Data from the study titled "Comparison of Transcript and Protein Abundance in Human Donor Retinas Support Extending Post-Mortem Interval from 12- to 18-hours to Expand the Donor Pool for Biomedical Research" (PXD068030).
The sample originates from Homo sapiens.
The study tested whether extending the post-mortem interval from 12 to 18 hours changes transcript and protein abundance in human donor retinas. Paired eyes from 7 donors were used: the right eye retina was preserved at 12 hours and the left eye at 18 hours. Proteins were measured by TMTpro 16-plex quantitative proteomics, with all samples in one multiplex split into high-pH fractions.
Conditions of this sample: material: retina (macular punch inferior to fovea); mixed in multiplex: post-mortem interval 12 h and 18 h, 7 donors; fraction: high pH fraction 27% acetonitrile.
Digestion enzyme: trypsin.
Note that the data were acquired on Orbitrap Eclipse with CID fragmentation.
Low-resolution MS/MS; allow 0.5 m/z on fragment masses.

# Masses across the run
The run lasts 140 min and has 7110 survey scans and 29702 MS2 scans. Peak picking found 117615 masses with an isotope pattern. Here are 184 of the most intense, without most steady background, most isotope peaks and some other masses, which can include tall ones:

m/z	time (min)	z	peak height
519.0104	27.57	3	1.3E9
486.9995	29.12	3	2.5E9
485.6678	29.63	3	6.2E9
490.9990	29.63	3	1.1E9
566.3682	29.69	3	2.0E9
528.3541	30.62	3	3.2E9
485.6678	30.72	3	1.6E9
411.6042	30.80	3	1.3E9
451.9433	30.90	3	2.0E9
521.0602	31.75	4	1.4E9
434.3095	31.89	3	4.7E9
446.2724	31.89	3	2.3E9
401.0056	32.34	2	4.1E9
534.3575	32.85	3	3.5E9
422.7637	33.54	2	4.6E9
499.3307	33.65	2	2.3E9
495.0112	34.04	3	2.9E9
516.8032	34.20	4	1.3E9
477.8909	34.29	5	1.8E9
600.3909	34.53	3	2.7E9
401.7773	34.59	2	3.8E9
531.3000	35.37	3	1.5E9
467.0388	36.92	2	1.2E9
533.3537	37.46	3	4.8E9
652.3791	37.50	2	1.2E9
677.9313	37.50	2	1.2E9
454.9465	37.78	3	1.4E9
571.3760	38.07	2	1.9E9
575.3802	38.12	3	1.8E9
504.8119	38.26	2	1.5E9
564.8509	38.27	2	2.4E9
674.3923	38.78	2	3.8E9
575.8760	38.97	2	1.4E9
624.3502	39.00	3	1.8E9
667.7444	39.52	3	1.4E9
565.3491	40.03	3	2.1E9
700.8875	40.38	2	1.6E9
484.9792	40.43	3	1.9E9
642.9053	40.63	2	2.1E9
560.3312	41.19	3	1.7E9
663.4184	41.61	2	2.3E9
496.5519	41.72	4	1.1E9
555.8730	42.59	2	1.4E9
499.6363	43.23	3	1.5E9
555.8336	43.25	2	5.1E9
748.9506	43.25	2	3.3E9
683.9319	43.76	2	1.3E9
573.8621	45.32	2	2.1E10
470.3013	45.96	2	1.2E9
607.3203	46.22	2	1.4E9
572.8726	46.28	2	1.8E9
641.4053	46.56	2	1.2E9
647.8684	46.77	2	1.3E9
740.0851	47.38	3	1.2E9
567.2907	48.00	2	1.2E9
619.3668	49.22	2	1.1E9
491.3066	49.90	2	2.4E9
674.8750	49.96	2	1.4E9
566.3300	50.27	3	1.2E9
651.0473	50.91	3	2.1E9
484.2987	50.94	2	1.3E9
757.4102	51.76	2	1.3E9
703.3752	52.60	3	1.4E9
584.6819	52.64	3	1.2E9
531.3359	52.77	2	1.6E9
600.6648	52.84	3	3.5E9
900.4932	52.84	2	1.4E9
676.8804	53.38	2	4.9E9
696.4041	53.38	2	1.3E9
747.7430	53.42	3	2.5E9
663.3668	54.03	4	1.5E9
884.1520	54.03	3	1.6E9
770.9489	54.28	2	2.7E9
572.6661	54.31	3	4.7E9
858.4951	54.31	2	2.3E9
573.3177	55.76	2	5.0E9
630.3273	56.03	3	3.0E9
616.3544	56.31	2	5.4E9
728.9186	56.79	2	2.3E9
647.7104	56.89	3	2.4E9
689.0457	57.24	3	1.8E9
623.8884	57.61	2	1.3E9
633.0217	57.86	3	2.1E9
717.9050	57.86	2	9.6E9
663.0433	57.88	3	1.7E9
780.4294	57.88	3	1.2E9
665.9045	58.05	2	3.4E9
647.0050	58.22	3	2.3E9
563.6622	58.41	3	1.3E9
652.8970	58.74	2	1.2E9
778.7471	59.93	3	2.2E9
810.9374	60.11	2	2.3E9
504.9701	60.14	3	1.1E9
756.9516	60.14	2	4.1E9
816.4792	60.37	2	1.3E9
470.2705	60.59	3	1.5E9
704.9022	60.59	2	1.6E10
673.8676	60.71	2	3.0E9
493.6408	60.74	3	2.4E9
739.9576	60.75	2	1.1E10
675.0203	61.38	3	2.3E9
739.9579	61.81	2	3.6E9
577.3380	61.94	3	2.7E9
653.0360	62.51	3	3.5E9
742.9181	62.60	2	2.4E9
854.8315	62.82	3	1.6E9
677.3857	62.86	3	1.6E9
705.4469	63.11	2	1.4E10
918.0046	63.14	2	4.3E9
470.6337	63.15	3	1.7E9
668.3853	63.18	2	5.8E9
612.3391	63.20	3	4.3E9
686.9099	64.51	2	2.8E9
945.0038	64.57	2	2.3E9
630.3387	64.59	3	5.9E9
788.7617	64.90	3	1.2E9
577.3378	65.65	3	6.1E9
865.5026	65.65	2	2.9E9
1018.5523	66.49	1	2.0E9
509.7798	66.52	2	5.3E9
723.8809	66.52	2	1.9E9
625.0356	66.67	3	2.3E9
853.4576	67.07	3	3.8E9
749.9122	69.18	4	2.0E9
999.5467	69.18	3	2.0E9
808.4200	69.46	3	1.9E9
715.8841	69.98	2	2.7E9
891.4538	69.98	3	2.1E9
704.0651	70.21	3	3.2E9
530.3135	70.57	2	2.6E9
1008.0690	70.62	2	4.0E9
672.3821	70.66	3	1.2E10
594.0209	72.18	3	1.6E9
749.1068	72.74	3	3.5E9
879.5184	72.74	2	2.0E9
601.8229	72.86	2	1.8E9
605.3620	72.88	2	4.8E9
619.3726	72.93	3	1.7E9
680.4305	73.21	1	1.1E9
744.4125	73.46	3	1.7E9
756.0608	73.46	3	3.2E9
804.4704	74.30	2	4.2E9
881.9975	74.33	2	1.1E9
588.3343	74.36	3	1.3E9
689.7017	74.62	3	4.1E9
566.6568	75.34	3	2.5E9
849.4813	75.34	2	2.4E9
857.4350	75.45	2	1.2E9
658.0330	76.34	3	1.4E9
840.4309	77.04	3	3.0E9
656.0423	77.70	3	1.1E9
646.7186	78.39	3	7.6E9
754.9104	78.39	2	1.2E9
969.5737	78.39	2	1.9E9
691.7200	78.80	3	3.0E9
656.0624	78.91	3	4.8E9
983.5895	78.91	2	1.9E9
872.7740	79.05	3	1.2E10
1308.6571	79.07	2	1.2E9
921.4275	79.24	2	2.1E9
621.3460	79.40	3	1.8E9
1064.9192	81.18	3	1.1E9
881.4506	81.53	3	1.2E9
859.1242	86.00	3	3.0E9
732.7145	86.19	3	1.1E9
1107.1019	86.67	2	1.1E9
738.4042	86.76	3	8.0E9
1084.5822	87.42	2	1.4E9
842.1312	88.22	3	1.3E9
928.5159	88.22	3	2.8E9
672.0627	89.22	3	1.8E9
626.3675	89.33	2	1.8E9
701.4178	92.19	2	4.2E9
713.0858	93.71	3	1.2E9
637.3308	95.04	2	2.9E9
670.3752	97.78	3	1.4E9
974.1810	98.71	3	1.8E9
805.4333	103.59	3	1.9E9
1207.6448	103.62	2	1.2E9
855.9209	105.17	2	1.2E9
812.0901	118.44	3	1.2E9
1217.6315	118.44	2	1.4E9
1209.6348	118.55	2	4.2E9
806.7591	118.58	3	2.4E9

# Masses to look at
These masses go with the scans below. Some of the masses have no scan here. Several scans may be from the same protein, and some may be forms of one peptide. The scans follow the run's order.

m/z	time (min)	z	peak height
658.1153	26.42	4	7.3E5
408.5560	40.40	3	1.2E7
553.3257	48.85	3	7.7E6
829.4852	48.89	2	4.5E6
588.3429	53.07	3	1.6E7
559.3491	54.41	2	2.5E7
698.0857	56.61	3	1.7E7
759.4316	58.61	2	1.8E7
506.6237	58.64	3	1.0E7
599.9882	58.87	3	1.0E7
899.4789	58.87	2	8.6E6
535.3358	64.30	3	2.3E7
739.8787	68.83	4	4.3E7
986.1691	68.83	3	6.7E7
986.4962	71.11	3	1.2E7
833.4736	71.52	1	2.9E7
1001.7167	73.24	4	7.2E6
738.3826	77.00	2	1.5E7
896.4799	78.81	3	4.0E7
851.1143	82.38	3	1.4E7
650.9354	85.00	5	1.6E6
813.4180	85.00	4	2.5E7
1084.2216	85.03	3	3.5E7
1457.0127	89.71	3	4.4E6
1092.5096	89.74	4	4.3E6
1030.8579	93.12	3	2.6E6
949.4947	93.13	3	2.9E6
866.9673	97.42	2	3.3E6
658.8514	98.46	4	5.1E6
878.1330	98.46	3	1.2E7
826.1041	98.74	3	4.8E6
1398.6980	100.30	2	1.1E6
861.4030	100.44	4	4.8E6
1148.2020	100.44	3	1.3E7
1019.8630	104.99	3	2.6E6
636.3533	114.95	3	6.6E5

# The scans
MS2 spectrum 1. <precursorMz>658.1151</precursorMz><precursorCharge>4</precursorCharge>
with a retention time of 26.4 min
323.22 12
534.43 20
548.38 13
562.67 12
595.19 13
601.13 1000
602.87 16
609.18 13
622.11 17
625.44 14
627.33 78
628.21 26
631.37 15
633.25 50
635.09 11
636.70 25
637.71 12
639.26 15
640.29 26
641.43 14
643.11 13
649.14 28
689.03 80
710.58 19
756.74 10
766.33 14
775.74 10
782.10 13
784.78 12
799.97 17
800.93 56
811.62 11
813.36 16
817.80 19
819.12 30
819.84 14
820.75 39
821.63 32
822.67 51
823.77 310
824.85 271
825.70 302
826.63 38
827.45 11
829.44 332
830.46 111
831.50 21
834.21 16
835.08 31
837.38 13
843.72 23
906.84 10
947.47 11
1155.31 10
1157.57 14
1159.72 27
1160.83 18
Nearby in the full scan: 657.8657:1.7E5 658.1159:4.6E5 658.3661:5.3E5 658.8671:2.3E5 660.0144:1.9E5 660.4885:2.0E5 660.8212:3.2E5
Matched peaks:
  829.44 y9
  689.03 y11++ +K[TMTpro]D
  843.72 b8++
  601.13 b9+++ +D
  830.46 y9 isotope
Sequence: [TMTpro]-K[TMTpro]GSGEADK[TMTpro]DPSGSPASAR
Conf.: 0.95
Protein: Tubby-related protein 1 (TULP1, O00294)

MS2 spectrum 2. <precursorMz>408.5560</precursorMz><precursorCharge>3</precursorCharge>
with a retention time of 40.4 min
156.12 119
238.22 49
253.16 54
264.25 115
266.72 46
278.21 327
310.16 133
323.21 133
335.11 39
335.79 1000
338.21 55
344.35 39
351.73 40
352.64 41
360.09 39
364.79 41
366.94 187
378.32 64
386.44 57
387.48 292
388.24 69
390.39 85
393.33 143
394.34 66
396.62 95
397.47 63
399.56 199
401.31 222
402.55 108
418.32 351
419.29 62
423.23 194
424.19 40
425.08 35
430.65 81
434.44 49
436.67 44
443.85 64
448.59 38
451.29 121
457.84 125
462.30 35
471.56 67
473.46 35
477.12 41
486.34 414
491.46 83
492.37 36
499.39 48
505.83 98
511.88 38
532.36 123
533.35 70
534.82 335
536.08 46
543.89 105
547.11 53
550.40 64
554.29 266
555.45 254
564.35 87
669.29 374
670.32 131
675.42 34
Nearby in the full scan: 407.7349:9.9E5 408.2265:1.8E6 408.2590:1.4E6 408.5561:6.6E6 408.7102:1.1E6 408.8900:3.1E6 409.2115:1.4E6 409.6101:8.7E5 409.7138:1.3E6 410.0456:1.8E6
Matched peaks:
  156.12 y1 +H
  253.16 y2 +P
  310.16 y3 +G
  423.23 y4 +L
  554.29 y5 +M
  669.29 y6 +D
  418.32 b1 +[TMTpro]-L
  401.31 b4++ +HDM
  457.84 b5++ +L
  486.34 b6++ +G
  534.82 b7++ +P
  390.39 a1
  419.29 b1 isotope
  424.19 y4 isotope
Sequence: [TMTpro]-LHDMLGPH
Conf.: 0.99
Protein: Chromodomain-helicase-DNA-binding protein 4 (CHD4, Q14839)

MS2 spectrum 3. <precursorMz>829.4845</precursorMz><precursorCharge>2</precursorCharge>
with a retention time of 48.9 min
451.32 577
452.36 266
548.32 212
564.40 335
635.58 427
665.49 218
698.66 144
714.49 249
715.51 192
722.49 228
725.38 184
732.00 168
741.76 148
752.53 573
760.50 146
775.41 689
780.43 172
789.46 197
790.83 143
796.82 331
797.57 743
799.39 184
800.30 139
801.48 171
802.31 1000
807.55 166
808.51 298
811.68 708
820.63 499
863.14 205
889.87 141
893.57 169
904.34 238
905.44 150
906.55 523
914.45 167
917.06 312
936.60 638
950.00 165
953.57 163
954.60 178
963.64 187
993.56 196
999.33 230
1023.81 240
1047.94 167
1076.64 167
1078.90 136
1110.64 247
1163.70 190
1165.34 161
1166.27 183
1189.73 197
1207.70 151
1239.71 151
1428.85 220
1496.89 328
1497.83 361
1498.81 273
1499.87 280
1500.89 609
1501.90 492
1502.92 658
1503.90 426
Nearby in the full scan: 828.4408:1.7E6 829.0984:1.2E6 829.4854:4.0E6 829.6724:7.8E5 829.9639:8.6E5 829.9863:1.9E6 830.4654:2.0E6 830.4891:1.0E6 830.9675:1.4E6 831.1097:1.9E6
Matched peaks:
  451.32 y1 +K[TMTpro]
  564.40 y2 +L
  665.49 y3 +T
  752.53 y4 +S
  936.60 y6 +LA
  1110.64 y8 +SS
  1239.71 y9 +E
  548.32 b2 +[TMTpro]-NE
  722.49 b4 +SS
  906.55 b6 +LA
  993.56 b7 +S
  1207.70 b9 +TL
  1076.64 b8-H2O
  1189.73 b9-H2O
  820.63 precursor-H2O++
Sequence: [TMTpro]-NESSLASTLK[TMTpro]
Conf.: 0.99
Protein: Vacuolar ATPase assembly integral membrane protein VMA21 (VMA21, Q3ZAQ7)

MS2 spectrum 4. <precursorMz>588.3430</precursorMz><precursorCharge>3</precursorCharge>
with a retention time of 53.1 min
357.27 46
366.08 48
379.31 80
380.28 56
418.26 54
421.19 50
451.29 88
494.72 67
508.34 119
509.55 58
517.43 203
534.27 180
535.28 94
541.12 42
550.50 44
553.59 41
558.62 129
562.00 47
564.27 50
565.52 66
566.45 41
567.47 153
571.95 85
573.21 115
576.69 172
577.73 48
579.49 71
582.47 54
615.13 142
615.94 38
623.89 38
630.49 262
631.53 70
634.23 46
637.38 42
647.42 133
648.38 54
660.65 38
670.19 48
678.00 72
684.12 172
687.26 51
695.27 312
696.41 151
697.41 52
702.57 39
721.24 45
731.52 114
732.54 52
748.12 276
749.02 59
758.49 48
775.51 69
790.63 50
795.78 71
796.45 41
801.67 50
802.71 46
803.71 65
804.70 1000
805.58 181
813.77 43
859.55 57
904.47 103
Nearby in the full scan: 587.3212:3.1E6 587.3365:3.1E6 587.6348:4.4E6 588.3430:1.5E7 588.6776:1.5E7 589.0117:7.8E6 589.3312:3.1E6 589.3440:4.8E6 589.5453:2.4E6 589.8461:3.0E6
Matched peaks:
  534.27 y4
  647.42 y5 +L
  775.51 y6 +Q
  904.47 y7 +E
  567.47 y9++ +TQ
  623.89 y10++ +L
  418.26 b1 +[TMTpro]-L
  517.43 b2 +V
  630.49 b3 +L
  731.52 b4 +T
  859.55 b5 +Q
  684.12 b9++
  748.12 b10++ +Q
  804.70 b11++ +L
  631.53 b3 isotope
  648.38 y5 isotope
  732.54 b4 isotope
Sequence: [TMTpro]-LVLTQEQLHQLH
Conf.: 0.99
Protein: Dynactin subunit 1 (DCTN1, Q14203)

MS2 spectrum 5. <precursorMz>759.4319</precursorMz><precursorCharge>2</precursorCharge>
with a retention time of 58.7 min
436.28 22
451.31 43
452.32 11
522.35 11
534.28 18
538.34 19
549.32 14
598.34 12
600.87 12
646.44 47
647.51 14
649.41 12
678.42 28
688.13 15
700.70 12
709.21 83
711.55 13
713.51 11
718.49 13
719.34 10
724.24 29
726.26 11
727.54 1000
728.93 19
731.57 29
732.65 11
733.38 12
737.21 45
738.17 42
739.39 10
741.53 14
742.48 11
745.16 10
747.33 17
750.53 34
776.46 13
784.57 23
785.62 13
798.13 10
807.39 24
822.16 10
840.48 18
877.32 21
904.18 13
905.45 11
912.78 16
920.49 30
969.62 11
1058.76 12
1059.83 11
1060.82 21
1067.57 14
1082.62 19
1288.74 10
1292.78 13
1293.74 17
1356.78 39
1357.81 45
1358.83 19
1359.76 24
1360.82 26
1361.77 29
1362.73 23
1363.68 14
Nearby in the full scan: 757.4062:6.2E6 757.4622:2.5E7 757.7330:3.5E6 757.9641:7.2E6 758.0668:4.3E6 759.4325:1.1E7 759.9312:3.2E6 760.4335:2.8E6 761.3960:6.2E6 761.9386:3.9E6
Matched peaks:
  451.31 y1 +K[TMTpro]
  436.28 b1 +[TMTpro]-M
  678.42 b3 +LE
  807.39 b4 +E
  920.49 b5 +I
  750.53 precursor-H2O++
  452.32 y1 isotope
Sequence: [TMTpro]-MLEEIM[Oxidation]K[TMTpro]
Conf.: 0.90
Protein: Fibrinogen gamma chain (FGG, P02679)

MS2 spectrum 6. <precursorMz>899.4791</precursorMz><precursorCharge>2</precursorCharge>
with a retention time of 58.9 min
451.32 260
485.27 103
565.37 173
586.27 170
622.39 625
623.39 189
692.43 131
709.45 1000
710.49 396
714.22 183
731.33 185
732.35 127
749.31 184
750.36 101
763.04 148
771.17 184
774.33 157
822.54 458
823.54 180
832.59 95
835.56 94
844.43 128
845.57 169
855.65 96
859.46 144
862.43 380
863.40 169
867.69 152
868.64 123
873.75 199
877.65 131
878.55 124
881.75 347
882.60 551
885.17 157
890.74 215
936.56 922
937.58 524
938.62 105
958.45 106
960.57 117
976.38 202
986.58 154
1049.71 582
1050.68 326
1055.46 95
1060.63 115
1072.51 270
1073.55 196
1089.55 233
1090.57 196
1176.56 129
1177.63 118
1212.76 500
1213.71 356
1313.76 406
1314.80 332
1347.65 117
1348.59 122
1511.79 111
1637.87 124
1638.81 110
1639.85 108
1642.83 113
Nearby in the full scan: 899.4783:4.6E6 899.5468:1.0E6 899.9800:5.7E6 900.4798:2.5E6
Matched peaks:
  451.32 y1 +K[TMTpro]
  565.37 y2 +N
  622.39 y3 +G
  709.45 y4 +S
  822.54 y5 +L
  936.56 y6 +N
  1049.71 y7 +L
  1212.76 y8 +Y
  1313.76 y9 +T
  714.22 y10++ +L
  771.17 y11++ +N
  1637.87 y12 +P
  485.27 b4
  586.27 b5 +T
  749.31 b6 +Y
  862.43 b7 +L
  976.38 b8 +N
  1089.55 b9 +L
  1176.56 b10 +S
  1347.65 b12 +GN
  692.43 y4-NH3
  731.33 b6-H2O
  844.43 b7-H2O
  958.45 b8-H2O
  1072.51 b9-NH3
  890.74 precursor-H2O++
  623.39 y3 isotope
  710.49 y4 isotope
  750.36 b6 isotope
  823.54 y5 isotope
  863.40 b7 isotope
  937.58 y6 isotope
  1050.68 y7 isotope
  1073.55 b9-NH3 isotope
  1090.57 b9 isotope
  1177.63 b10 isotope
  1213.71 y8 isotope
  1314.80 y9 isotope
  1348.59 b12 isotope
  1638.81 y12 isotope
Sequence: C[Carbamidomethyl]PNLTYLNLSGNK[TMTpro]
Conf.: 0.99
Protein: Acidic leucine-rich nuclear phosphoprotein 32 family member E (ANP32E, Q9BTT0)

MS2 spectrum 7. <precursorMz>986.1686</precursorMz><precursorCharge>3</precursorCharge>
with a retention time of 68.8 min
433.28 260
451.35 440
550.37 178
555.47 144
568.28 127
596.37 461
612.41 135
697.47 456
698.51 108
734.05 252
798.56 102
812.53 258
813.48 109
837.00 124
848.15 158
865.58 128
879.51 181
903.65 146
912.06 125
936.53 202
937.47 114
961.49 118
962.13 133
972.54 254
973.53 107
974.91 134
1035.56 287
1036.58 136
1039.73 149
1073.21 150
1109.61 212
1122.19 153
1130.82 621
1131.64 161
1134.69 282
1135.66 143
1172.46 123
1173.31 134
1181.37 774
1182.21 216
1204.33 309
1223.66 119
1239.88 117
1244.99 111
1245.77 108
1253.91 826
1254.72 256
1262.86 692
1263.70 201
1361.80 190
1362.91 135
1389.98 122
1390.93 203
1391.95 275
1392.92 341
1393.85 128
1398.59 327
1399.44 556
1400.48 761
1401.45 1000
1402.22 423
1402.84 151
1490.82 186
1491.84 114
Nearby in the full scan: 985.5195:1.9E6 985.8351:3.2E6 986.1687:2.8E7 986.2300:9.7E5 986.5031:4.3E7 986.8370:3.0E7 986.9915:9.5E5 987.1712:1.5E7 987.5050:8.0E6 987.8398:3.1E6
Matched peaks:
  451.35 y1 +K[TMTpro]
  550.37 y2 +V
  697.47 y3 +F
  812.53 y4 +D
  972.54 y5 +C[Carbamidomethyl]
  1109.61 y6 +H
  555.47 y6++
  1223.66 y7 +N
  612.41 y7++
  734.05 y9++ +NE
  798.56 y10++ +E
  848.15 y11++ +V
  912.06 y12++ +Q
  961.49 y13++ +V
  1039.73 y15++ +GV
  1181.37 y17++ +PW
  1262.86 y18++ +Y
  433.28 b1 +[TMTpro]-Q
  596.37 b2 +Y
  879.51 b4 +PW
  936.53 b5 +G
  1035.56 b6 +V
  1134.69 b7 +V
  1361.80 b9 +QV
  1490.82 b10 +E
  1073.21 b15++
  1130.82 b16++ +D
  1204.33 b17++ +F
  1253.91 b18++ +V
  698.51 y3 isotope
  813.48 y4 isotope
  937.47 b5 isotope
  973.53 y5 isotope
  1036.58 b6 isotope
  1135.66 b7 isotope
  1362.91 b9 isotope
  1491.84 b10 isotope
Sequence: [TMTpro]-QYPWGVVQVENENHC[Carbamidomethyl]DFVK[TMTpro]
Conf.: 0.99
Protein: Septin-11 (SEPTIN11, Q9NVA2) (or a close relative)

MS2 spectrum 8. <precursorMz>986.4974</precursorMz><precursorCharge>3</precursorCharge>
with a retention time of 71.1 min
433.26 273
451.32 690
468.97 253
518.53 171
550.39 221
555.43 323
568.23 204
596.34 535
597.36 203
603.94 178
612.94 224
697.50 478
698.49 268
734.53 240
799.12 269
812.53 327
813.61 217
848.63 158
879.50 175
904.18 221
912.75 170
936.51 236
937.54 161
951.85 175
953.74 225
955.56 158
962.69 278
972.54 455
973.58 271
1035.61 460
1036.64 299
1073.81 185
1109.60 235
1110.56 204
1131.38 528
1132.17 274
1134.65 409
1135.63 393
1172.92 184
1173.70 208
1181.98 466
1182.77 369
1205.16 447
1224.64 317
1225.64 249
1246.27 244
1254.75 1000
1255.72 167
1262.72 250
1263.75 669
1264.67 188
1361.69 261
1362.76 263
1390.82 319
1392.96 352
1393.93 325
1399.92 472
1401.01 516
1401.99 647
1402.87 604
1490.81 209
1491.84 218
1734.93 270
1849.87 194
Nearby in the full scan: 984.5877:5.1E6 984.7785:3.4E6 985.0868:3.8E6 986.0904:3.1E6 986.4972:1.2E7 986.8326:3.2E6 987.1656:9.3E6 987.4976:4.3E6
Compared with scan 7, the neutral mass is about 0.99 Da heavier. The peaks in common include that scan's y2, y3, y4, y5, y6, y6++, y9++ and y11++.
Matched peaks:
  451.32 y1 +K[TMTpro]
  550.39 y2 +V
  697.50 y3 +F
  812.53 y4 +D
  972.54 y5 +C[Carbamidomethyl]
  1109.60 y6 +H
  555.43 y6++
  1224.64 y7 +N[Deamidated]
  612.94 y7++
  734.53 y9++ +NE
  799.12 y10++ +E
  848.63 y11++ +V
  912.75 y12++ +Q
  1181.98 y17++
  433.26 b1 +[TMTpro]-Q
  596.34 b2 +Y
  879.50 b4 +PW
  936.51 b5 +G
  468.97 b5++
  1035.61 b6 +V
  518.53 b6++
  1134.65 b7 +V
  1262.72 b8 +Q
  1361.69 b9 +V
  1490.81 b10 +E
  1073.81 b15++
  1131.38 b16++ +D
  955.56 y5-NH3
  597.36 b2 isotope
  698.49 y3 isotope
  813.61 y4 isotope
  937.54 b5 isotope
  973.58 y5 isotope
  1036.64 b6 isotope
  1110.56 y6 isotope
  1225.64 y7 isotope
  1362.76 b9 isotope
  1491.84 b10 isotope
Sequence: [TMTpro]-QYPWGVVQVENEN[Deamidated]HC[Carbamidomethyl]DFVK[TMTpro]
Conf.: 0.90
Other contenders: [TMTpro]-QYPWGVVQVEN[Deamidated]ENHC[Carbamidomethyl]DFVK[TMTpro] (0.05)
These differ only in where the modification sits.
Protein: Septin-11 (SEPTIN11, Q9NVA2) (or a close relative)

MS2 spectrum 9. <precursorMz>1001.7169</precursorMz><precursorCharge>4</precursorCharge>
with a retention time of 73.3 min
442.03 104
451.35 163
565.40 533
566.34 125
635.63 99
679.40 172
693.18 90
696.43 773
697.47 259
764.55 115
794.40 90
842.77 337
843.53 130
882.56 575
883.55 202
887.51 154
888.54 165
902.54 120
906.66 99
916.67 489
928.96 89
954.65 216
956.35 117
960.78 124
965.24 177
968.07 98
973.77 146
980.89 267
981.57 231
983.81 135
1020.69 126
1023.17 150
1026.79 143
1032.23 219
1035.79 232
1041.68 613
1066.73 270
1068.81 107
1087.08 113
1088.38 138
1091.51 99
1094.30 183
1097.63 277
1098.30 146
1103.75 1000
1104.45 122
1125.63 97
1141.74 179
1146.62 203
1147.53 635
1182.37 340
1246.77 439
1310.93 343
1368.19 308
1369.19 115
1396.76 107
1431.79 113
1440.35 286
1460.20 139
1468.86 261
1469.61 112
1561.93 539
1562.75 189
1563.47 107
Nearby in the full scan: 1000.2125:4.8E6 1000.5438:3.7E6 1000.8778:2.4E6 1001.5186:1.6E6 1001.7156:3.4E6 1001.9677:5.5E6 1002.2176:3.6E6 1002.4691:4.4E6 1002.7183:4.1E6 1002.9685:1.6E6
Matched peaks:
  451.35 y1 +K[TMTpro]
  565.40 y2 +N
  696.43 y3 +M
  882.56 y4 +W
  442.03 y4++
  1068.81 y5 +W
  1125.63 y6 +G
  635.63 y8++ +GS
  1087.08 y16++
  679.40 b3 +[TMTpro]-STW
  794.40 b4 +D
  842.77 b9++
  916.67 b10++ +F
  1066.73 b13++ +EGN
  1146.62 b14++ +C[Carbamidomethyl]
  1182.37 b15++ +A
  1246.77 b16++ +E
  1310.93 b17++ +Q
  1368.19 b18++ +D
  1396.76 b19++ +G
  1440.35 b20++ +S
  1468.86 b21++ +G
  1561.93 b22++ +W
  566.34 y2 isotope
  697.47 y3 isotope
  883.55 y4 isotope
Sequence: [TMTpro]-STWDNDNDK[TMTpro]FEGNC[Carbamidomethyl]AEQDGSGWWMNK[TMTpro]
Conf.: 0.99
Protein: Fibrinogen gamma chain (FGG, P02679)

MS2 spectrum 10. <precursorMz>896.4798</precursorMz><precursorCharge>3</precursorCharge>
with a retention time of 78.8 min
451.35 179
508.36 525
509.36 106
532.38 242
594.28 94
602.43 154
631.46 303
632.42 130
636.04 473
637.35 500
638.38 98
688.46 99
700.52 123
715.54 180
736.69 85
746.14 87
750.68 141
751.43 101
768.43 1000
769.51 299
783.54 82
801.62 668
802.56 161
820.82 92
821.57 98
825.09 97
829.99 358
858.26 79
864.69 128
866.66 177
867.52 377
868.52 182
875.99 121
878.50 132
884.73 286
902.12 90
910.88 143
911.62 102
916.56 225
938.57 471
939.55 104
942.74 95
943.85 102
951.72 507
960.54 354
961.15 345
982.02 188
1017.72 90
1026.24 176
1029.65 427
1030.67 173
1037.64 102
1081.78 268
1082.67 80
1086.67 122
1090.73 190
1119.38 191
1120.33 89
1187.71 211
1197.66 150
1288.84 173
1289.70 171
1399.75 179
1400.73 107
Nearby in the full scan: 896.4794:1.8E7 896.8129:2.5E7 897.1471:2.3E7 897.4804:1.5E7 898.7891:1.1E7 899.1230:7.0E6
Matched peaks:
  451.35 y1 +K[TMTpro]
  508.36 y2 +G
  637.35 y3 +E
  768.43 y4 +M
  867.52 y5 +V
  938.57 y6 +A
  1037.64 y7 +V
  1197.66 y8 +C[Carbamidomethyl]
  1399.75 y10 +N[Deamidated]S
  700.52 y10++
  829.99 y13++ +GTT
  943.85 y15++ +DL
  532.38 b3 +[TMTpro]-GAV
  631.46 b4 +V
  688.46 b5 +G
  916.56 b7 +ID
  1029.65 b8 +L
  1086.67 b9 +G
  1187.71 b10 +T
  594.28 b10++
  1288.84 b11 +T
  746.14 b13++ +N[Deamidated]S
  960.54 b17++
  1026.24 b18++ +M
  1090.73 b19++ +E
  783.54 b6-H2O
  636.04 b11-H2O++
  866.66 b15-H2O++
  902.12 b16-H2O++
  951.72 b17-H2O++
  1081.78 b19-H2O++
  801.62 y12++ or b6
  1119.38 b20++ or y19-H2O++
  509.36 y2 isotope
  632.42 b4 isotope
  638.38 y3 isotope
  769.51 y4 isotope
  868.52 y5 isotope
  939.55 y6 isotope
  1030.67 b8 isotope
  1289.70 b11 isotope
  1400.73 y10 isotope
Sequence: [TMTpro]-GAVVGIDLGTTN[Deamidated]SC[Carbamidomethyl]VAVMEGK[TMTpro]
Conf.: 0.95
Protein: Stress-70 protein, mitochondrial (HSPA9, P38646)

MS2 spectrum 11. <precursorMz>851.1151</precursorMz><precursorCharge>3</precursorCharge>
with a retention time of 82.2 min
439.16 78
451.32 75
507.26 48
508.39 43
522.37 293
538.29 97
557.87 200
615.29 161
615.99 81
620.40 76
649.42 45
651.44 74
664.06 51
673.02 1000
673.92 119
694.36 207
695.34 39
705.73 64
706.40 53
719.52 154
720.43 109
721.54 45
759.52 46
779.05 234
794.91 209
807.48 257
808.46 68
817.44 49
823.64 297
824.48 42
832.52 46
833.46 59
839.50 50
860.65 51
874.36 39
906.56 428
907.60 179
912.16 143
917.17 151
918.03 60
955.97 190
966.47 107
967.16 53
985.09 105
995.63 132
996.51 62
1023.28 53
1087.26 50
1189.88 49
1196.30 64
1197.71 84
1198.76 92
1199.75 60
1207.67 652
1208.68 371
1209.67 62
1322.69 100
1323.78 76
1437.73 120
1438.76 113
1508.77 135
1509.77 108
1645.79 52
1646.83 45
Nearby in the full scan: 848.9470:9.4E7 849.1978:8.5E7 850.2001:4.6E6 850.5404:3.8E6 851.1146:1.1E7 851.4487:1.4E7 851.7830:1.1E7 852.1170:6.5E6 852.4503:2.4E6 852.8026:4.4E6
Matched peaks:
  507.26 y4
  620.40 y5 +L
  832.52 y7 +IV
  995.63 y8 +Y
  1207.67 y10 +PD
  1322.69 y11 +D
  1437.73 y12 +D
  1508.77 y13 +A
  1645.79 y14 +H
  823.64 y14++
  694.36 b3 +[TMTpro]-NFQ
  807.48 b4 +I
  906.56 b5 +V
  522.37 b6++ +H
  557.87 b7++ +A
  615.29 b8++ +D
  673.02 b9++ +D
  779.05 b11++ +PD
  860.65 b12++ +Y
  917.17 b13++ +I
  966.47 b14++ +V
  1023.28 b15++ +L
  1087.26 b16++ +Q
  664.06 b9-H2O++
  538.29 a2
  719.52 y6 or y12++
  695.34 b3 isotope
  808.46 b4 isotope
  907.60 b5 isotope
  996.51 y8 isotope
  1208.68 y10 isotope
  1323.78 y11 isotope
  1438.76 y12 isotope
  1509.77 y13 isotope
  1646.83 y14 isotope
Sequence: [TMTpro]-NFQIVHADDPDYIVLQFGR
Conf.: 0.99
Protein: Tubby-related protein 1 (TULP1, O00294)

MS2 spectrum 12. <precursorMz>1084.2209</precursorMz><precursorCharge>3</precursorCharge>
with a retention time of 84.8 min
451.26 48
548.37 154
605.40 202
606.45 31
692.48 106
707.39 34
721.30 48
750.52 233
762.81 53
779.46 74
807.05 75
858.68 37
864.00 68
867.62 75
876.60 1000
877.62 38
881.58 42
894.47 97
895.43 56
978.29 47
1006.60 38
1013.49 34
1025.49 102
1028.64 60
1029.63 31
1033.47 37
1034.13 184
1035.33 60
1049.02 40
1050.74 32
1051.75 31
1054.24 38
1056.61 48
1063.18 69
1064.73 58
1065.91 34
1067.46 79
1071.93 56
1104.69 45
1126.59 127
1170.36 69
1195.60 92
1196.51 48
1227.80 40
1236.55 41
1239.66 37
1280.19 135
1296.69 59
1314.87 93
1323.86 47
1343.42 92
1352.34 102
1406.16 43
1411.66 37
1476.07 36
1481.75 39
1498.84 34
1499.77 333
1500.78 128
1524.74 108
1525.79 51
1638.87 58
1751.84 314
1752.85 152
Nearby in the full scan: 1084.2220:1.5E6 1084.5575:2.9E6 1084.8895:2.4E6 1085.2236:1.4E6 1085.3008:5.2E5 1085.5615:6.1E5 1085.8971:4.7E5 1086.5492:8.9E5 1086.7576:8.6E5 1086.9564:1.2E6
Matched peaks:
  451.26 y1 +K[TMTpro]
  548.37 y2 +P
  605.40 y3 +G
  692.48 y4 +S
  779.46 y5 +S
  894.47 y6 +D
  1025.49 y7 +M
  1126.59 y8 +T
  1239.66 y9 +L
  1499.77 y11 +PY
  750.52 y11++
  807.05 y12++ +L
  864.00 y13++ +N
  1028.64 y16++ +TDI
  707.39 b3 +[TMTpro]-C[Carbamidomethyl]EL
  881.58 b5 +SS
  1067.46 b7 +SV
  1195.60 b8 +Q
  1296.69 b9 +T
  1411.66 b10 +D
  1524.74 b11 +I
  1638.87 b12 +N
  1751.84 b13 +L
  876.60 b13++
  1006.60 b15++ +PY
  1063.18 b16++ +L
  1236.55 b19++ +TMD
  1280.19 b20++ +S
  1323.86 b21++ +S
  1352.34 b22++ +G
  1481.75 y11-H2O
  867.62 b13-H2O++
  1104.69 b17-H2O++
  1314.87 b21-H2O++
  1343.42 b22-H2O++
  606.45 y3 isotope
  895.43 y6 isotope
  1196.51 b8 isotope
  1500.78 y11 isotope
  1525.79 b11 isotope
  1752.85 b13 isotope
Sequence: [TMTpro]-C[Carbamidomethyl]ELSSSVQTDINLPYLTMDSSGPK[TMTpro]
Conf.: 0.99
Protein: Stress-70 protein, mitochondrial (HSPA9, P38646)

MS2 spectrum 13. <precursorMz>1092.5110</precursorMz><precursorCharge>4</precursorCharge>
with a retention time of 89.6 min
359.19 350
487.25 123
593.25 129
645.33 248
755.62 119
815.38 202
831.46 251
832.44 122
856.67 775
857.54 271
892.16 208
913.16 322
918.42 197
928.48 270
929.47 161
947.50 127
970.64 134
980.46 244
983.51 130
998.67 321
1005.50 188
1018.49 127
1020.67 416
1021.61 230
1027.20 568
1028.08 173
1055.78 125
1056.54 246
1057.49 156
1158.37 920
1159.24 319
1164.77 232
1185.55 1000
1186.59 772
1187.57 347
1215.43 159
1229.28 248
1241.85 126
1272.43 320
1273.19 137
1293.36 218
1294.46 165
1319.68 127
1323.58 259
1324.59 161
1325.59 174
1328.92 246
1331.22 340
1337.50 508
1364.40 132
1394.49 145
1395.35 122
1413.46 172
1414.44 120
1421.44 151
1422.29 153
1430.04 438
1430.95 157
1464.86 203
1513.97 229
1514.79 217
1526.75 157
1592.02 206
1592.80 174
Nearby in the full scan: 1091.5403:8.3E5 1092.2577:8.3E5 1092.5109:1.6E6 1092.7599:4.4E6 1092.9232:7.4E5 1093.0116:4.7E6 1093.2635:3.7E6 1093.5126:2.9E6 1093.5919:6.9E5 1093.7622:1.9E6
Matched peaks:
  359.19 y3 +PSR
  487.25 y4 +Q
  645.33 y6 +GT
  831.46 y8 +GE
  918.42 y9 +S
  1005.50 y10 +S
  1323.58 y14
  755.62 y16++ +SV
  913.16 y19++ +PFA
  998.67 y21++ +GN
  1027.20 y22++ +G
  1164.77 y24++ +QF
  1229.28 y25++ +E
  1293.36 y26++ +Q
  1328.92 y27++ +A
  1364.40 y28++ +A
  1592.02 y32++
  815.38 b4
  928.48 b5 +I
  1056.54 b6 +Q
  1185.55 b7 +E
  1526.75 b10 +PML
  856.67 b12++ +NA
  1020.67 b15++ +AQE
  1272.43 b20++
  1394.49 b22++ +PF
  1430.04 b23++ +A
  1319.68 y27-H2O++
  832.44 y8 isotope
  929.47 b5 isotope
  1057.49 b6 isotope
  1186.59 b7 isotope
  1324.59 y14 isotope
Sequence: [TMTpro]-MYTDIQEPMLNAAQEQFGGNPFASVGSSSSSGEGTQPSR
Conf.: 0.99
Protein: Ubiquilin-2 (UBQLN2, Q9UHD9)

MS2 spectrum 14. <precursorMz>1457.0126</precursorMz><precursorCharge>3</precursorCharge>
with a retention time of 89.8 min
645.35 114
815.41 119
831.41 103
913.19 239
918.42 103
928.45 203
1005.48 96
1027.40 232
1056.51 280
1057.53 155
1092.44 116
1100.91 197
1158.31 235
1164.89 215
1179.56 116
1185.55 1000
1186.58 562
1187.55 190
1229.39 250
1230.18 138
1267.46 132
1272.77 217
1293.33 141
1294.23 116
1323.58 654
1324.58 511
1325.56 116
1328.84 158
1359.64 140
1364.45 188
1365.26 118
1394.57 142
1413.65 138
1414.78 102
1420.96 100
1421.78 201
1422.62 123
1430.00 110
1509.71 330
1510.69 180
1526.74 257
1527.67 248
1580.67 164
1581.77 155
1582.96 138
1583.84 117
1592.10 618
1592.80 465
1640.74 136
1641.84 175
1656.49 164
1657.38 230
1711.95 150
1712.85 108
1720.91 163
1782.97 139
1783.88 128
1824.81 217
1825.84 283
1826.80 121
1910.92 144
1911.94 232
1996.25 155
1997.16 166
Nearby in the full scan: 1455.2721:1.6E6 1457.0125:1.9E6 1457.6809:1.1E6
Matched peaks:
  645.35 y6
  831.41 y8 +GE
  918.42 y9 +S
  1005.48 y10 +S
  1092.44 y11 +S
  1179.56 y12 +S
  1323.58 y14 +GS
  1422.62 y15 +V
  1509.71 y16 +S
  1580.67 y17 +A
  1824.81 y19 +PF
  913.19 y19++
  1027.40 y22++ +GGN
  1100.91 y23++ +F
  1164.89 y24++ +Q
  1229.39 y25++ +E
  1293.33 y26++ +Q
  1328.84 y27++ +A
  1364.45 y28++ +A
  1592.10 y32++
  1656.49 y33++ +E
  815.41 b4
  928.45 b5 +I
  1056.51 b6 +Q
  1185.55 b7 +E
  1413.65 b9 +PM
  1526.74 b10 +L
  1640.74 b11 +N
  1782.97 b13 +AA
  1910.92 b14 +Q
  1430.00 b23++
  1711.95 b12 or y34-NH3++
  1057.53 b6 isotope
  1186.58 b7 isotope
  1324.58 y14 isotope
  1414.78 b9 isotope
  1510.69 y16 isotope
  1527.67 b10 isotope
  1581.77 y17 isotope
  1783.88 b13 isotope
Sequence: [TMTpro]-MYTDIQEPMLNAAQEQFGGNPFASVGSSSSSGEGTQPSR isolated at M+2
Conf.: 0.50
Other contenders: [TMTpro]-MYTDIQEPMLNAAQEQFGGN[Deamidated]PFASVGSSSSSGEGTQPSR isolated at M+1 (0.35); [TMTpro]-MYTDIQEPMLN[Deamidated]AAQEQFGGNPFASVGSSSSSGEGTQPSR isolated at M+1 (0.05)
A deamidated peptide is hard to tell from a heavier isotope of the unmodified one.
Protein: Ubiquilin-2 (UBQLN2, Q9UHD9)

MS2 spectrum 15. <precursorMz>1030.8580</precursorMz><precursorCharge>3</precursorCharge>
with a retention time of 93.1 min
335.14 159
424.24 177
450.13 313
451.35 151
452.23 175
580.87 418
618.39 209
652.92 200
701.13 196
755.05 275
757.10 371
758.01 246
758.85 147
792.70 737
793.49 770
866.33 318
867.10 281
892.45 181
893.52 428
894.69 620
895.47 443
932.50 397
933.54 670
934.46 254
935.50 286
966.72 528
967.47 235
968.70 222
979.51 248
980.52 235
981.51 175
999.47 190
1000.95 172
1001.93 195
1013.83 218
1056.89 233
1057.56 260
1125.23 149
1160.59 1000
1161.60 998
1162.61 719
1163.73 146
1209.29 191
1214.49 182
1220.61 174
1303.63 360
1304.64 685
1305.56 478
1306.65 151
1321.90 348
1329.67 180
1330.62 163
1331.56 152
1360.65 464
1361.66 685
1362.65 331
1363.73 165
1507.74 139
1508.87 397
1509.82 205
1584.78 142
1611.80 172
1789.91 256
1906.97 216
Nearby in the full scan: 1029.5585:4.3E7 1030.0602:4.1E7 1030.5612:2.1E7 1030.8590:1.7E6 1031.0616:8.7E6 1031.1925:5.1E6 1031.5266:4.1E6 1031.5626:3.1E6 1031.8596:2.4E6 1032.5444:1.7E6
Matched peaks:
  335.14 y2 +C[Carbamidomethyl]R
  450.13 y3 +D
  892.45 y7
  979.51 y8 +S
  1303.63 y11 +PQV
  1360.65 y12 +G
  1507.74 y13 +F
  452.23 b1 +[TMTpro]-M[Oxidation]
  893.52 b6
  1160.59 b9 +PGI
  580.87 b9++
  757.10 b13++
  792.70 b14++ +A
  866.33 b15++ +F
  894.69 b16++ +G
  1056.89 b19++ +PQV
  424.24 a1
Sequence: [TMTpro]-M[Oxidation]PGTDAPGIPAALAFGPQVSDTLLDC[Carbamidomethyl]R
Conf.: 0.90
Protein: Dynactin subunit 1 (DCTN1, Q14203)

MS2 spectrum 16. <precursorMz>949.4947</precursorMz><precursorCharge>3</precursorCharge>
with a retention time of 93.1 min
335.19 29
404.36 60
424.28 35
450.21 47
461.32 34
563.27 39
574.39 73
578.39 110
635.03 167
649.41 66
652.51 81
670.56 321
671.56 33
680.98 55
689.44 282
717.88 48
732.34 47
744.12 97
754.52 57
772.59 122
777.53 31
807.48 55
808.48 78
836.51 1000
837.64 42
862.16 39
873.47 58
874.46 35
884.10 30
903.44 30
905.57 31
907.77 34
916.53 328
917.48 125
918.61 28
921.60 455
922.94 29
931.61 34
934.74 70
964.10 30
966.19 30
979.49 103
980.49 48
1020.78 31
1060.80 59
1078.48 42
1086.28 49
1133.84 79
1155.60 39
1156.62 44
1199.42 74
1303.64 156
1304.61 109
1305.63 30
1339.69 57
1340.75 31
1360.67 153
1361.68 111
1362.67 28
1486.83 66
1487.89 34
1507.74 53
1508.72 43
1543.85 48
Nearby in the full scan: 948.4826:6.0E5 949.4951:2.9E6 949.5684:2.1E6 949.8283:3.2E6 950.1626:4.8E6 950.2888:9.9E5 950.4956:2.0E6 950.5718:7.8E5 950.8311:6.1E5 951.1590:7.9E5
Against scan 15, this peptide measures about 244.09 Da lighter. Recurring here: scan 15's y2, y3, y8, y11, y12 and y13. Moved by the same mass, divided by the ion's charge: scan 15's b6 to 649.41 (b4 here), b9 to 916.53 (b7 here), b13++ to 635.03 (b11++ here), b14++ to 670.56 (b12++ here), b15++ to 744.12 (b13++ here).
Matched peaks:
  335.19 y2 +C[Carbamidomethyl]R
  450.21 y3 +D
  563.27 y4 +L
  777.53 y6 +TL
  979.49 y8 +SD
  1078.48 y9 +V
  1303.64 y11 +PQ
  652.51 y11++
  1360.67 y12 +G
  680.98 y12++
  1507.74 y13 +F
  754.52 y13++
  966.19 y18++
  578.39 b3 +[TMTpro]-GTD
  649.41 b4 +A
  916.53 b7 +PGI
  1155.60 b10 +PAA
  635.03 b11++ +L
  1339.69 b12 +A
  670.56 b12++
  1486.83 b13 +F
  744.12 b13++
  1543.85 b14 +G
  772.59 b14++
  1086.28 b20++
  980.49 y8 isotope
  1304.61 y11 isotope
  1340.75 b12 isotope
  1361.68 y12 isotope
  1487.89 b13 isotope
  1508.72 y13 isotope
Sequence: [TMTpro]-GTDAPGIPAALAFGPQVSDTLLDC[Carbamidomethyl]R
Conf.: 0.99
Protein: Dynactin subunit 1 (DCTN1, Q14203)

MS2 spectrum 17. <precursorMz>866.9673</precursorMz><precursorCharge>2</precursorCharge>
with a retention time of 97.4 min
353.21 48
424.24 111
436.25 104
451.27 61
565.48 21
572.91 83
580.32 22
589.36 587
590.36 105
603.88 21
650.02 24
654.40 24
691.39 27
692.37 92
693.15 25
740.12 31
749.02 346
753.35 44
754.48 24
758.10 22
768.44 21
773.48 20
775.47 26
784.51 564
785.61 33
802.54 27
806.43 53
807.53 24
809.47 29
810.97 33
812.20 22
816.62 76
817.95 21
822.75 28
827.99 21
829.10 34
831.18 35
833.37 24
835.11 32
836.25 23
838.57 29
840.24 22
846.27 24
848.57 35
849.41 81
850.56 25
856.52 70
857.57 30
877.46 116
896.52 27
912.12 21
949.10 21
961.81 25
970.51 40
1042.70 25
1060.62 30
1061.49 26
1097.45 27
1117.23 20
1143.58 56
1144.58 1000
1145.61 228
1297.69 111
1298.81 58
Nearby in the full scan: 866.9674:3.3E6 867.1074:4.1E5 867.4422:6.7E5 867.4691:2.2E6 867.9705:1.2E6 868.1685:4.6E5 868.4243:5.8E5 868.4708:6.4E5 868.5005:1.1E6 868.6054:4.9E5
Matched peaks:
  589.36 y6
  856.52 y9 +PGI
  1042.70 y11 +DA
  1143.58 y12 +T
  1297.69 y14 +PG
  436.25 b1 +[TMTpro]-M
  590.36 b3 +PG
  691.39 b4 +T
  806.43 b5 +D
  877.46 b6 +A
  1144.58 b9 +PGI
  849.41 a6
  807.53 b5 isotope
  857.57 y9 isotope
  1145.61 b9 isotope
  1298.81 y14 isotope
Sequence: [TMTpro]-MPGTDAPGIPAALAF
Conf.: 0.90
Protein: Dynactin subunit 1 (DCTN1, Q14203)

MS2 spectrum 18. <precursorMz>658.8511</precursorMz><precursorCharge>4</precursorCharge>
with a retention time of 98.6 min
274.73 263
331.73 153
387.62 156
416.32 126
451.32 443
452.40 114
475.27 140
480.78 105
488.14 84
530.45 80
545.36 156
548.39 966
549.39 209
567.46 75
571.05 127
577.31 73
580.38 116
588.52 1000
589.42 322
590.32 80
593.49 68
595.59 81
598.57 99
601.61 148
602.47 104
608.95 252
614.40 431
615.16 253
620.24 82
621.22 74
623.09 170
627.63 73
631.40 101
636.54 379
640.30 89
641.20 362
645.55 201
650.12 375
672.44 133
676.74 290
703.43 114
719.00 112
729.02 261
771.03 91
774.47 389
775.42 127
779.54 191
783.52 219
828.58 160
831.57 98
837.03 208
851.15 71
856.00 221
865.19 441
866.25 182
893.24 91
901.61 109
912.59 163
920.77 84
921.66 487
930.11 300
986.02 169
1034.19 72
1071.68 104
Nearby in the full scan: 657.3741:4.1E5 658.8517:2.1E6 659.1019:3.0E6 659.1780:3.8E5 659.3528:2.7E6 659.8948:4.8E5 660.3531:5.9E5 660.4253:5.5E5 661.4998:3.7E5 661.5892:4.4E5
Matched peaks:
  451.32 y1 +K[TMTpro]
  548.39 y2 +P
  274.73 y2++
  331.73 y3++ +N
  672.44 y8++
  729.02 y9++ +L
  779.54 y10++ +T
  837.03 y11++ +D
  901.61 y12++ +E
  930.11 y13++ +G
  475.27 b2 +[TMTpro]-GI
  588.52 b3 +I
  774.47 b4 +W
  831.57 b5 +G
  645.55 b9++
  719.00 b10++ +M[Oxidation]
  783.52 b11++ +E
  865.19 b12++ +Y
  921.66 b13++ +L
  986.02 b14++ +E
  530.45 y2-H2O
  636.54 b9-H2O++
  912.59 b13-H2O++
  1034.19 b15-H2O++
  452.40 y1 isotope
  549.39 y2 isotope
  589.42 b3 isotope
  775.42 b4 isotope
Sequence: [TMTpro]-GIIWGEDTLM[Oxidation]EYLENPK[TMTpro]
Conf.: 0.99
Protein: Cytochrome c (CYCS, P99999)

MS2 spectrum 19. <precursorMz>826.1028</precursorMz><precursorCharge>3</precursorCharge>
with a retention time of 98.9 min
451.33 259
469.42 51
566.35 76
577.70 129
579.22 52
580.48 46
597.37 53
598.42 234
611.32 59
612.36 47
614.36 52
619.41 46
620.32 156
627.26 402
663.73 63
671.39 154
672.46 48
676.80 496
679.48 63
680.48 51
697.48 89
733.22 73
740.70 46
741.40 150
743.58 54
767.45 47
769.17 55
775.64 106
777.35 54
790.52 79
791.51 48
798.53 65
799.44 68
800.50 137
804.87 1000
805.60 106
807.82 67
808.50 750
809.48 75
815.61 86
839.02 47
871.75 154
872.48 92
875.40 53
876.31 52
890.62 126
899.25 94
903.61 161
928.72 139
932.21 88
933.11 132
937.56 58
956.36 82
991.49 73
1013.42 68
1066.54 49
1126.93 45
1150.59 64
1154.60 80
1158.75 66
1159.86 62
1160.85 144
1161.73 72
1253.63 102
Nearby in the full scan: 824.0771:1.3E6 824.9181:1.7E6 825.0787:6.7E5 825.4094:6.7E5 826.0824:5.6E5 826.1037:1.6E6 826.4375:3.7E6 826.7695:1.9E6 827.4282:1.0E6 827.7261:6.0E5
Matched peaks:
  451.33 y1 +K[TMTpro]
  614.36 y2 +Y
  671.39 y3 +G
  800.50 y4 +E
  937.56 y5 +H
  1066.54 y6 +E
  899.25 y12++
  956.36 y13++ +D
  1150.59 b7
  839.02 b11++
  903.61 b12++ +E
  932.21 b13++ +G
  597.37 y2-NH3
  672.46 y3 isotope
Sequence: [TMTpro]-M[Oxidation]LDLLEDFLEHEGYK[TMTpro]
Conf.: 0.99
Protein: Chromodomain-helicase-DNA-binding protein 4 (CHD4, Q14839)

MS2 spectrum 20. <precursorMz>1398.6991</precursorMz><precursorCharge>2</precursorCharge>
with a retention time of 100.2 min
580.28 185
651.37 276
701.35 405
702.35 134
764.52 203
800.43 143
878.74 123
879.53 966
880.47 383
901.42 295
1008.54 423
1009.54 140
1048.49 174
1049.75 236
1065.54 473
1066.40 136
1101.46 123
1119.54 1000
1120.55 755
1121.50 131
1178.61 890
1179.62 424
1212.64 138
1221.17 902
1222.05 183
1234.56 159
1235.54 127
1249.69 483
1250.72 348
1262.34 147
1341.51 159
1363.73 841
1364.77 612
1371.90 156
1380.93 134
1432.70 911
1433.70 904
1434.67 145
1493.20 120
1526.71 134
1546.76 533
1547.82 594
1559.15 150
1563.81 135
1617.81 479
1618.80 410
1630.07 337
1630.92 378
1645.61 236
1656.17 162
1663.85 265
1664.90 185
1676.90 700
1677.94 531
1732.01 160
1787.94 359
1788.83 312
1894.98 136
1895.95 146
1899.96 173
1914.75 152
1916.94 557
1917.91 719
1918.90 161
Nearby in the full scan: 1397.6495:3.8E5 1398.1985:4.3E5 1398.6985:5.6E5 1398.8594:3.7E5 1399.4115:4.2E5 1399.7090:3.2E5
Matched peaks:
  701.35 y5
  800.43 y6 +V
  901.42 y7 +T
  1048.49 y8 +F
  1119.54 y9 +A
  1234.56 y10 +D
  1432.70 y12 +PT
  1546.76 y13 +N
  1617.81 y14 +A
  1787.94 y16 +GI
  1916.94 y17 +E
  580.28 b3 +[TMTpro]-AGF
  651.37 b4 +A
  764.52 b5 +L
  879.53 b6 +D
  1008.54 b7 +E
  1065.54 b8 +G
  1178.61 b9 +I
  1249.69 b10 +A
  1363.73 b11 +N
  1676.90 b14 +PTD
  1894.98 b16 +AF
  1899.96 y17-NH3
  702.35 y5 isotope
  880.47 b6 isotope
  1009.54 b7 isotope
  1066.40 b8 isotope
  1120.55 y9 isotope
  1179.62 b9 isotope
  1235.54 y10 isotope
  1250.72 b10 isotope
  1364.77 b11 isotope
  1433.70 y12 isotope
  1547.82 y13 isotope
  1618.80 y14 isotope
  1677.94 b14 isotope
  1788.83 y16 isotope
  1895.95 b16 isotope
  1917.91 y17 isotope
Sequence: [TMTpro]-AGFALDEGIANPTDAFTVFYSER isolated at M+1
Conf.: 0.99
Protein: Aminoacylase-1 (ACY1, Q03154)

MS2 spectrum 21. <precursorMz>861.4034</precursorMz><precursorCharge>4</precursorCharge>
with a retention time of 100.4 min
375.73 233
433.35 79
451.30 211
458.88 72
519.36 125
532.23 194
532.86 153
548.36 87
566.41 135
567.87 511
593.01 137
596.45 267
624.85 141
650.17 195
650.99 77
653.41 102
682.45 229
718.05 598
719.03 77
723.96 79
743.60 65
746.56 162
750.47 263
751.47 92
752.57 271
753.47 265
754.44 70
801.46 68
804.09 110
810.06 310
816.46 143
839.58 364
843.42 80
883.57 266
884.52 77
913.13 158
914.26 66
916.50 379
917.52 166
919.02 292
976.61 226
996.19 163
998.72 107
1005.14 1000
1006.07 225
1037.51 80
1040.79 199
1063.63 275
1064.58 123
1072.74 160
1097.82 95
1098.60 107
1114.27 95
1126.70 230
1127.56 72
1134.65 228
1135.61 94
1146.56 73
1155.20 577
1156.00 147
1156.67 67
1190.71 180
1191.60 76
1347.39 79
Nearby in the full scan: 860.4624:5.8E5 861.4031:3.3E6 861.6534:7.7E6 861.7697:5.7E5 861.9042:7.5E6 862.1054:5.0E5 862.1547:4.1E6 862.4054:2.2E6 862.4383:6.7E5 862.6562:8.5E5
Matched peaks:
  451.30 y1 +K[TMTpro]
  566.41 y2 +D
  653.41 y3 +S
  750.47 y4 +P
  375.73 y4++
  1037.51 y7 +GDD
  593.01 y8++ +F
  723.96 y10++ +FD
  752.57 y11++ +G
  810.06 y12++ +D
  883.57 y13++ +F
  919.02 y14++ +A
  976.61 y15++ +D
  1005.14 y16++ +G
  1040.79 y17++ +A
  1126.70 y19++ +GD
  1155.20 y20++ +G
  1190.71 y21++ +A
  519.36 b2 +[TMTpro]-LT
  682.45 b3 +Y
  916.50 b5 +AY
  458.88 b5++
  1063.63 b6 +F
  1134.65 b7 +A
  567.87 b7++
  718.05 b11++
  804.09 b13++ +GD
  839.58 b14++ +A
  913.13 b15++ +F
  1072.74 b18++ +DGF
  1347.39 b23++
  548.36 y2-H2O
  751.47 y4 isotope
  917.52 b5 isotope
  1064.58 b6 isotope
  1135.61 b7 isotope
Sequence: [TMTpro]-LTYAYFAGGDAGDAFDGFDFGDDPSDK[TMTpro]
Conf.: 0.99
Protein: Fibrinogen gamma chain (FGG, P02679)

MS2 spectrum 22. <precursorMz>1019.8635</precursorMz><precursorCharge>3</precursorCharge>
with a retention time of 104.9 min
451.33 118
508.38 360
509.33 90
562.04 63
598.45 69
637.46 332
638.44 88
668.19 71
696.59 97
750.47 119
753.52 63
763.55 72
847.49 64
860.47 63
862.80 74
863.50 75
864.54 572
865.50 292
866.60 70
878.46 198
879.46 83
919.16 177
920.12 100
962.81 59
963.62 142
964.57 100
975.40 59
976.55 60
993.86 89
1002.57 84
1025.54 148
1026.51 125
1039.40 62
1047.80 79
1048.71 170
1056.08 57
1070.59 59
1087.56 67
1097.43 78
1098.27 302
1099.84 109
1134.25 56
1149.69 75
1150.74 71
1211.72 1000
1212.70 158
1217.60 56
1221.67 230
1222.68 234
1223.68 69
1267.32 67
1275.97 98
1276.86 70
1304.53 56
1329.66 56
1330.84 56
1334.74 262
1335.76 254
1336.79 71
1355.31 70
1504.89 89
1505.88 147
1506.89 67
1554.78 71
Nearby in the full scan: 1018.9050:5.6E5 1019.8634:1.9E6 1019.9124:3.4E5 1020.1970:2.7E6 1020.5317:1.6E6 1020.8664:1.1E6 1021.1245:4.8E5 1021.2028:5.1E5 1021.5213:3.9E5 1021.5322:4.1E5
Matched peaks:
  451.33 y1 +K[TMTpro]
  508.38 y2 +G
  637.46 y3 +E
  750.47 y4 +L
  864.54 y5 +N
  963.62 y6 +V
  1149.69 y7 +W
  919.16 y13++
  763.55 b4
  878.46 b5 +D
  1025.54 b6 +F
  1221.67 b8 +PV
  1334.74 b9 +L
  696.59 b10++ +G
  1504.89 b11 +I
  1275.97 b19++
  847.49 y5-NH3
  860.47 b5-H2O
  509.33 y2 isotope
  638.44 y3 isotope
  865.50 y5 isotope
  879.46 b5 isotope
  964.57 y6 isotope
  1335.76 b9 isotope
Sequence: [TMTpro]-SELEDFPVLGIDC[Carbamidomethyl]EWVNLEGK[TMTpro]
Conf.: 0.99
Protein: Exonuclease 3'-5' domain-containing protein 2 (EXD2, Q9NVH0)

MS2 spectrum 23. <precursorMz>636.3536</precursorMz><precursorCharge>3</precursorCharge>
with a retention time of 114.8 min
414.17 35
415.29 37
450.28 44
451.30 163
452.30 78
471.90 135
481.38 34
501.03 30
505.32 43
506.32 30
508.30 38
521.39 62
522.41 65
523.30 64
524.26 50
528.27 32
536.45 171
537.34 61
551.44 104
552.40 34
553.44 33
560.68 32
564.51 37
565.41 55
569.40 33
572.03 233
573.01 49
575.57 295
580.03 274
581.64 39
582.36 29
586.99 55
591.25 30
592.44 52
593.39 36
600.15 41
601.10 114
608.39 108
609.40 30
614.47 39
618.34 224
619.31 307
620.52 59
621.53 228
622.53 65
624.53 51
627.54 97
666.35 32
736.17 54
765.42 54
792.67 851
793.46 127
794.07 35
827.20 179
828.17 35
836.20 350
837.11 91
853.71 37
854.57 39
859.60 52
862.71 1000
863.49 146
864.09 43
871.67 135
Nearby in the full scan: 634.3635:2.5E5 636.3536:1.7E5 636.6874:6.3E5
Matched peaks:
  551.44 y5
  666.35 y6 +D
  765.42 y7 +V
  619.31 b4
  536.45 b8++
  572.03 b9++ +A
  621.53 b10++ +V
  792.67 b13++ +DNL
  871.67 b15++ +SA
  827.20 b14-H2O++
  862.71 b15-H2O++
  836.20 b14++ or y8
  552.40 y5 isotope
Sequence: [TMTpro]-AATAPLLEAVDNLSAF
Conf.: 0.90
Protein: Talin-1 (TLN1, Q9Y490)

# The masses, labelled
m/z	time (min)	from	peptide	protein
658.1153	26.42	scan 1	[TMTpro]-K[TMTpro]GSGEADK[TMTpro]DPSGSPASAR	TULP1
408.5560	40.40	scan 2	[TMTpro]-LHDMLGPH	CHD4
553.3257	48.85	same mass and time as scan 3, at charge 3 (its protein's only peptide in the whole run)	[TMTpro]-NESSLASTLK[TMTpro]	VMA21 (rests on one peptide)
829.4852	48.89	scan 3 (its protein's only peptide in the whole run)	[TMTpro]-NESSLASTLK[TMTpro]	VMA21 (rests on one peptide)
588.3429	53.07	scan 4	[TMTpro]-LVLTQEQLHQLH	DCTN1
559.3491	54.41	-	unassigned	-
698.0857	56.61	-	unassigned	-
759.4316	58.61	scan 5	[TMTpro]-MLEEIM[Oxidation]K[TMTpro]	FGG
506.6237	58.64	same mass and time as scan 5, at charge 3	[TMTpro]-MLEEIM[Oxidation]K[TMTpro]	FGG
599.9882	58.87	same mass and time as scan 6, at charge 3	C[Carbamidomethyl]PNLTYLNLSGNK[TMTpro]	ANP32E
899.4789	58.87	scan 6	C[Carbamidomethyl]PNLTYLNLSGNK[TMTpro]	ANP32E
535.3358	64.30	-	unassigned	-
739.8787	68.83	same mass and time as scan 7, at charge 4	[TMTpro]-QYPWGVVQVENENHC[Carbamidomethyl]DFVK[TMTpro]	SEPTIN11 (or a close relative)
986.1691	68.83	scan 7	[TMTpro]-QYPWGVVQVENENHC[Carbamidomethyl]DFVK[TMTpro]	SEPTIN11 (or a close relative)
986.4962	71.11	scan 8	[TMTpro]-QYPWGVVQVENEN[Deamidated]HC[Carbamidomethyl]DFVK[TMTpro] (site uncertain)	SEPTIN11 (or a close relative)
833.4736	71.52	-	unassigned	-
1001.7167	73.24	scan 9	[TMTpro]-STWDNDNDK[TMTpro]FEGNC[Carbamidomethyl]AEQDGSGWWMNK[TMTpro]	FGG
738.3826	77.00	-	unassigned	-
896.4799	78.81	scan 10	[TMTpro]-GAVVGIDLGTTN[Deamidated]SC[Carbamidomethyl]VAVMEGK[TMTpro]	HSPA9
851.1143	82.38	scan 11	[TMTpro]-NFQIVHADDPDYIVLQFGR	TULP1
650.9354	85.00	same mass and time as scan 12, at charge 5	[TMTpro]-C[Carbamidomethyl]ELSSSVQTDINLPYLTMDSSGPK[TMTpro]	HSPA9
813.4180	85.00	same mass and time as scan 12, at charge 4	[TMTpro]-C[Carbamidomethyl]ELSSSVQTDINLPYLTMDSSGPK[TMTpro]	HSPA9
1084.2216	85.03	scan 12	[TMTpro]-C[Carbamidomethyl]ELSSSVQTDINLPYLTMDSSGPK[TMTpro]	HSPA9
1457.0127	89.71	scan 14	[TMTpro]-MYTDIQEPMLNAAQEQFGGNPFASVGSSSSSGEGTQPSR isolated at M+2 (uncertain)	UBQLN2
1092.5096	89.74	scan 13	[TMTpro]-MYTDIQEPMLNAAQEQFGGNPFASVGSSSSSGEGTQPSR	UBQLN2
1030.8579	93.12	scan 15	[TMTpro]-M[Oxidation]PGTDAPGIPAALAFGPQVSDTLLDC[Carbamidomethyl]R	DCTN1
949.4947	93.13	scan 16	[TMTpro]-GTDAPGIPAALAFGPQVSDTLLDC[Carbamidomethyl]R	DCTN1
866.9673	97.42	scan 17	[TMTpro]-MPGTDAPGIPAALAF	DCTN1
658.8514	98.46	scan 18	[TMTpro]-GIIWGEDTLM[Oxidation]EYLENPK[TMTpro]	CYCS
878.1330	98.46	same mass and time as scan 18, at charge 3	[TMTpro]-GIIWGEDTLM[Oxidation]EYLENPK[TMTpro]	CYCS
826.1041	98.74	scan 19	[TMTpro]-M[Oxidation]LDLLEDFLEHEGYK[TMTpro]	CHD4
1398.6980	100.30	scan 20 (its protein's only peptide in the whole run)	[TMTpro]-AGFALDEGIANPTDAFTVFYSER isolated at M+1	ACY1 (rests on one peptide)
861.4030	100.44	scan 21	[TMTpro]-LTYAYFAGGDAGDAFDGFDFGDDPSDK[TMTpro]	FGG
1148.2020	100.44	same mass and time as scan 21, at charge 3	[TMTpro]-LTYAYFAGGDAGDAFDGFDFGDDPSDK[TMTpro]	FGG
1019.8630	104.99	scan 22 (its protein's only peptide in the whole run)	[TMTpro]-SELEDFPVLGIDC[Carbamidomethyl]EWVNLEGK[TMTpro]	EXD2 (rests on one peptide)
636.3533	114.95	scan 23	[TMTpro]-AATAPLLEAVDNLSAF	TLN1

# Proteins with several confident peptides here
- Scans 1 and 11: 2 peptides of Tubby-related protein 1 (TULP1, O00294). These scans cover residues 200-217 and 490-508 of its 542 residues.
- Scans 2 and 19: 2 peptides of Chromodomain-helicase-DNA-binding protein 4 (CHD4, Q14839). These scans cover residues 946-953 and 1078-1092 of its 1912 residues.
- Scans 4, 15, 16 and 17: 4 peptides of Dynactin subunit 1 (DCTN1, Q14203). These scans cover residues 805-831 and 1262-1273 of its 1278 residues.
- Scans 5, 9 and 21: 3 peptides of Fibrinogen gamma chain (FGG, P02679). These scans cover residues 115-121, 302-328 and 339-364 of its 453 residues.
- Scans 10 and 12: 2 peptides of Stress-70 protein, mitochondrial (HSPA9, P38646). These scans cover residues 53-73 and 317-340 of its 679 residues.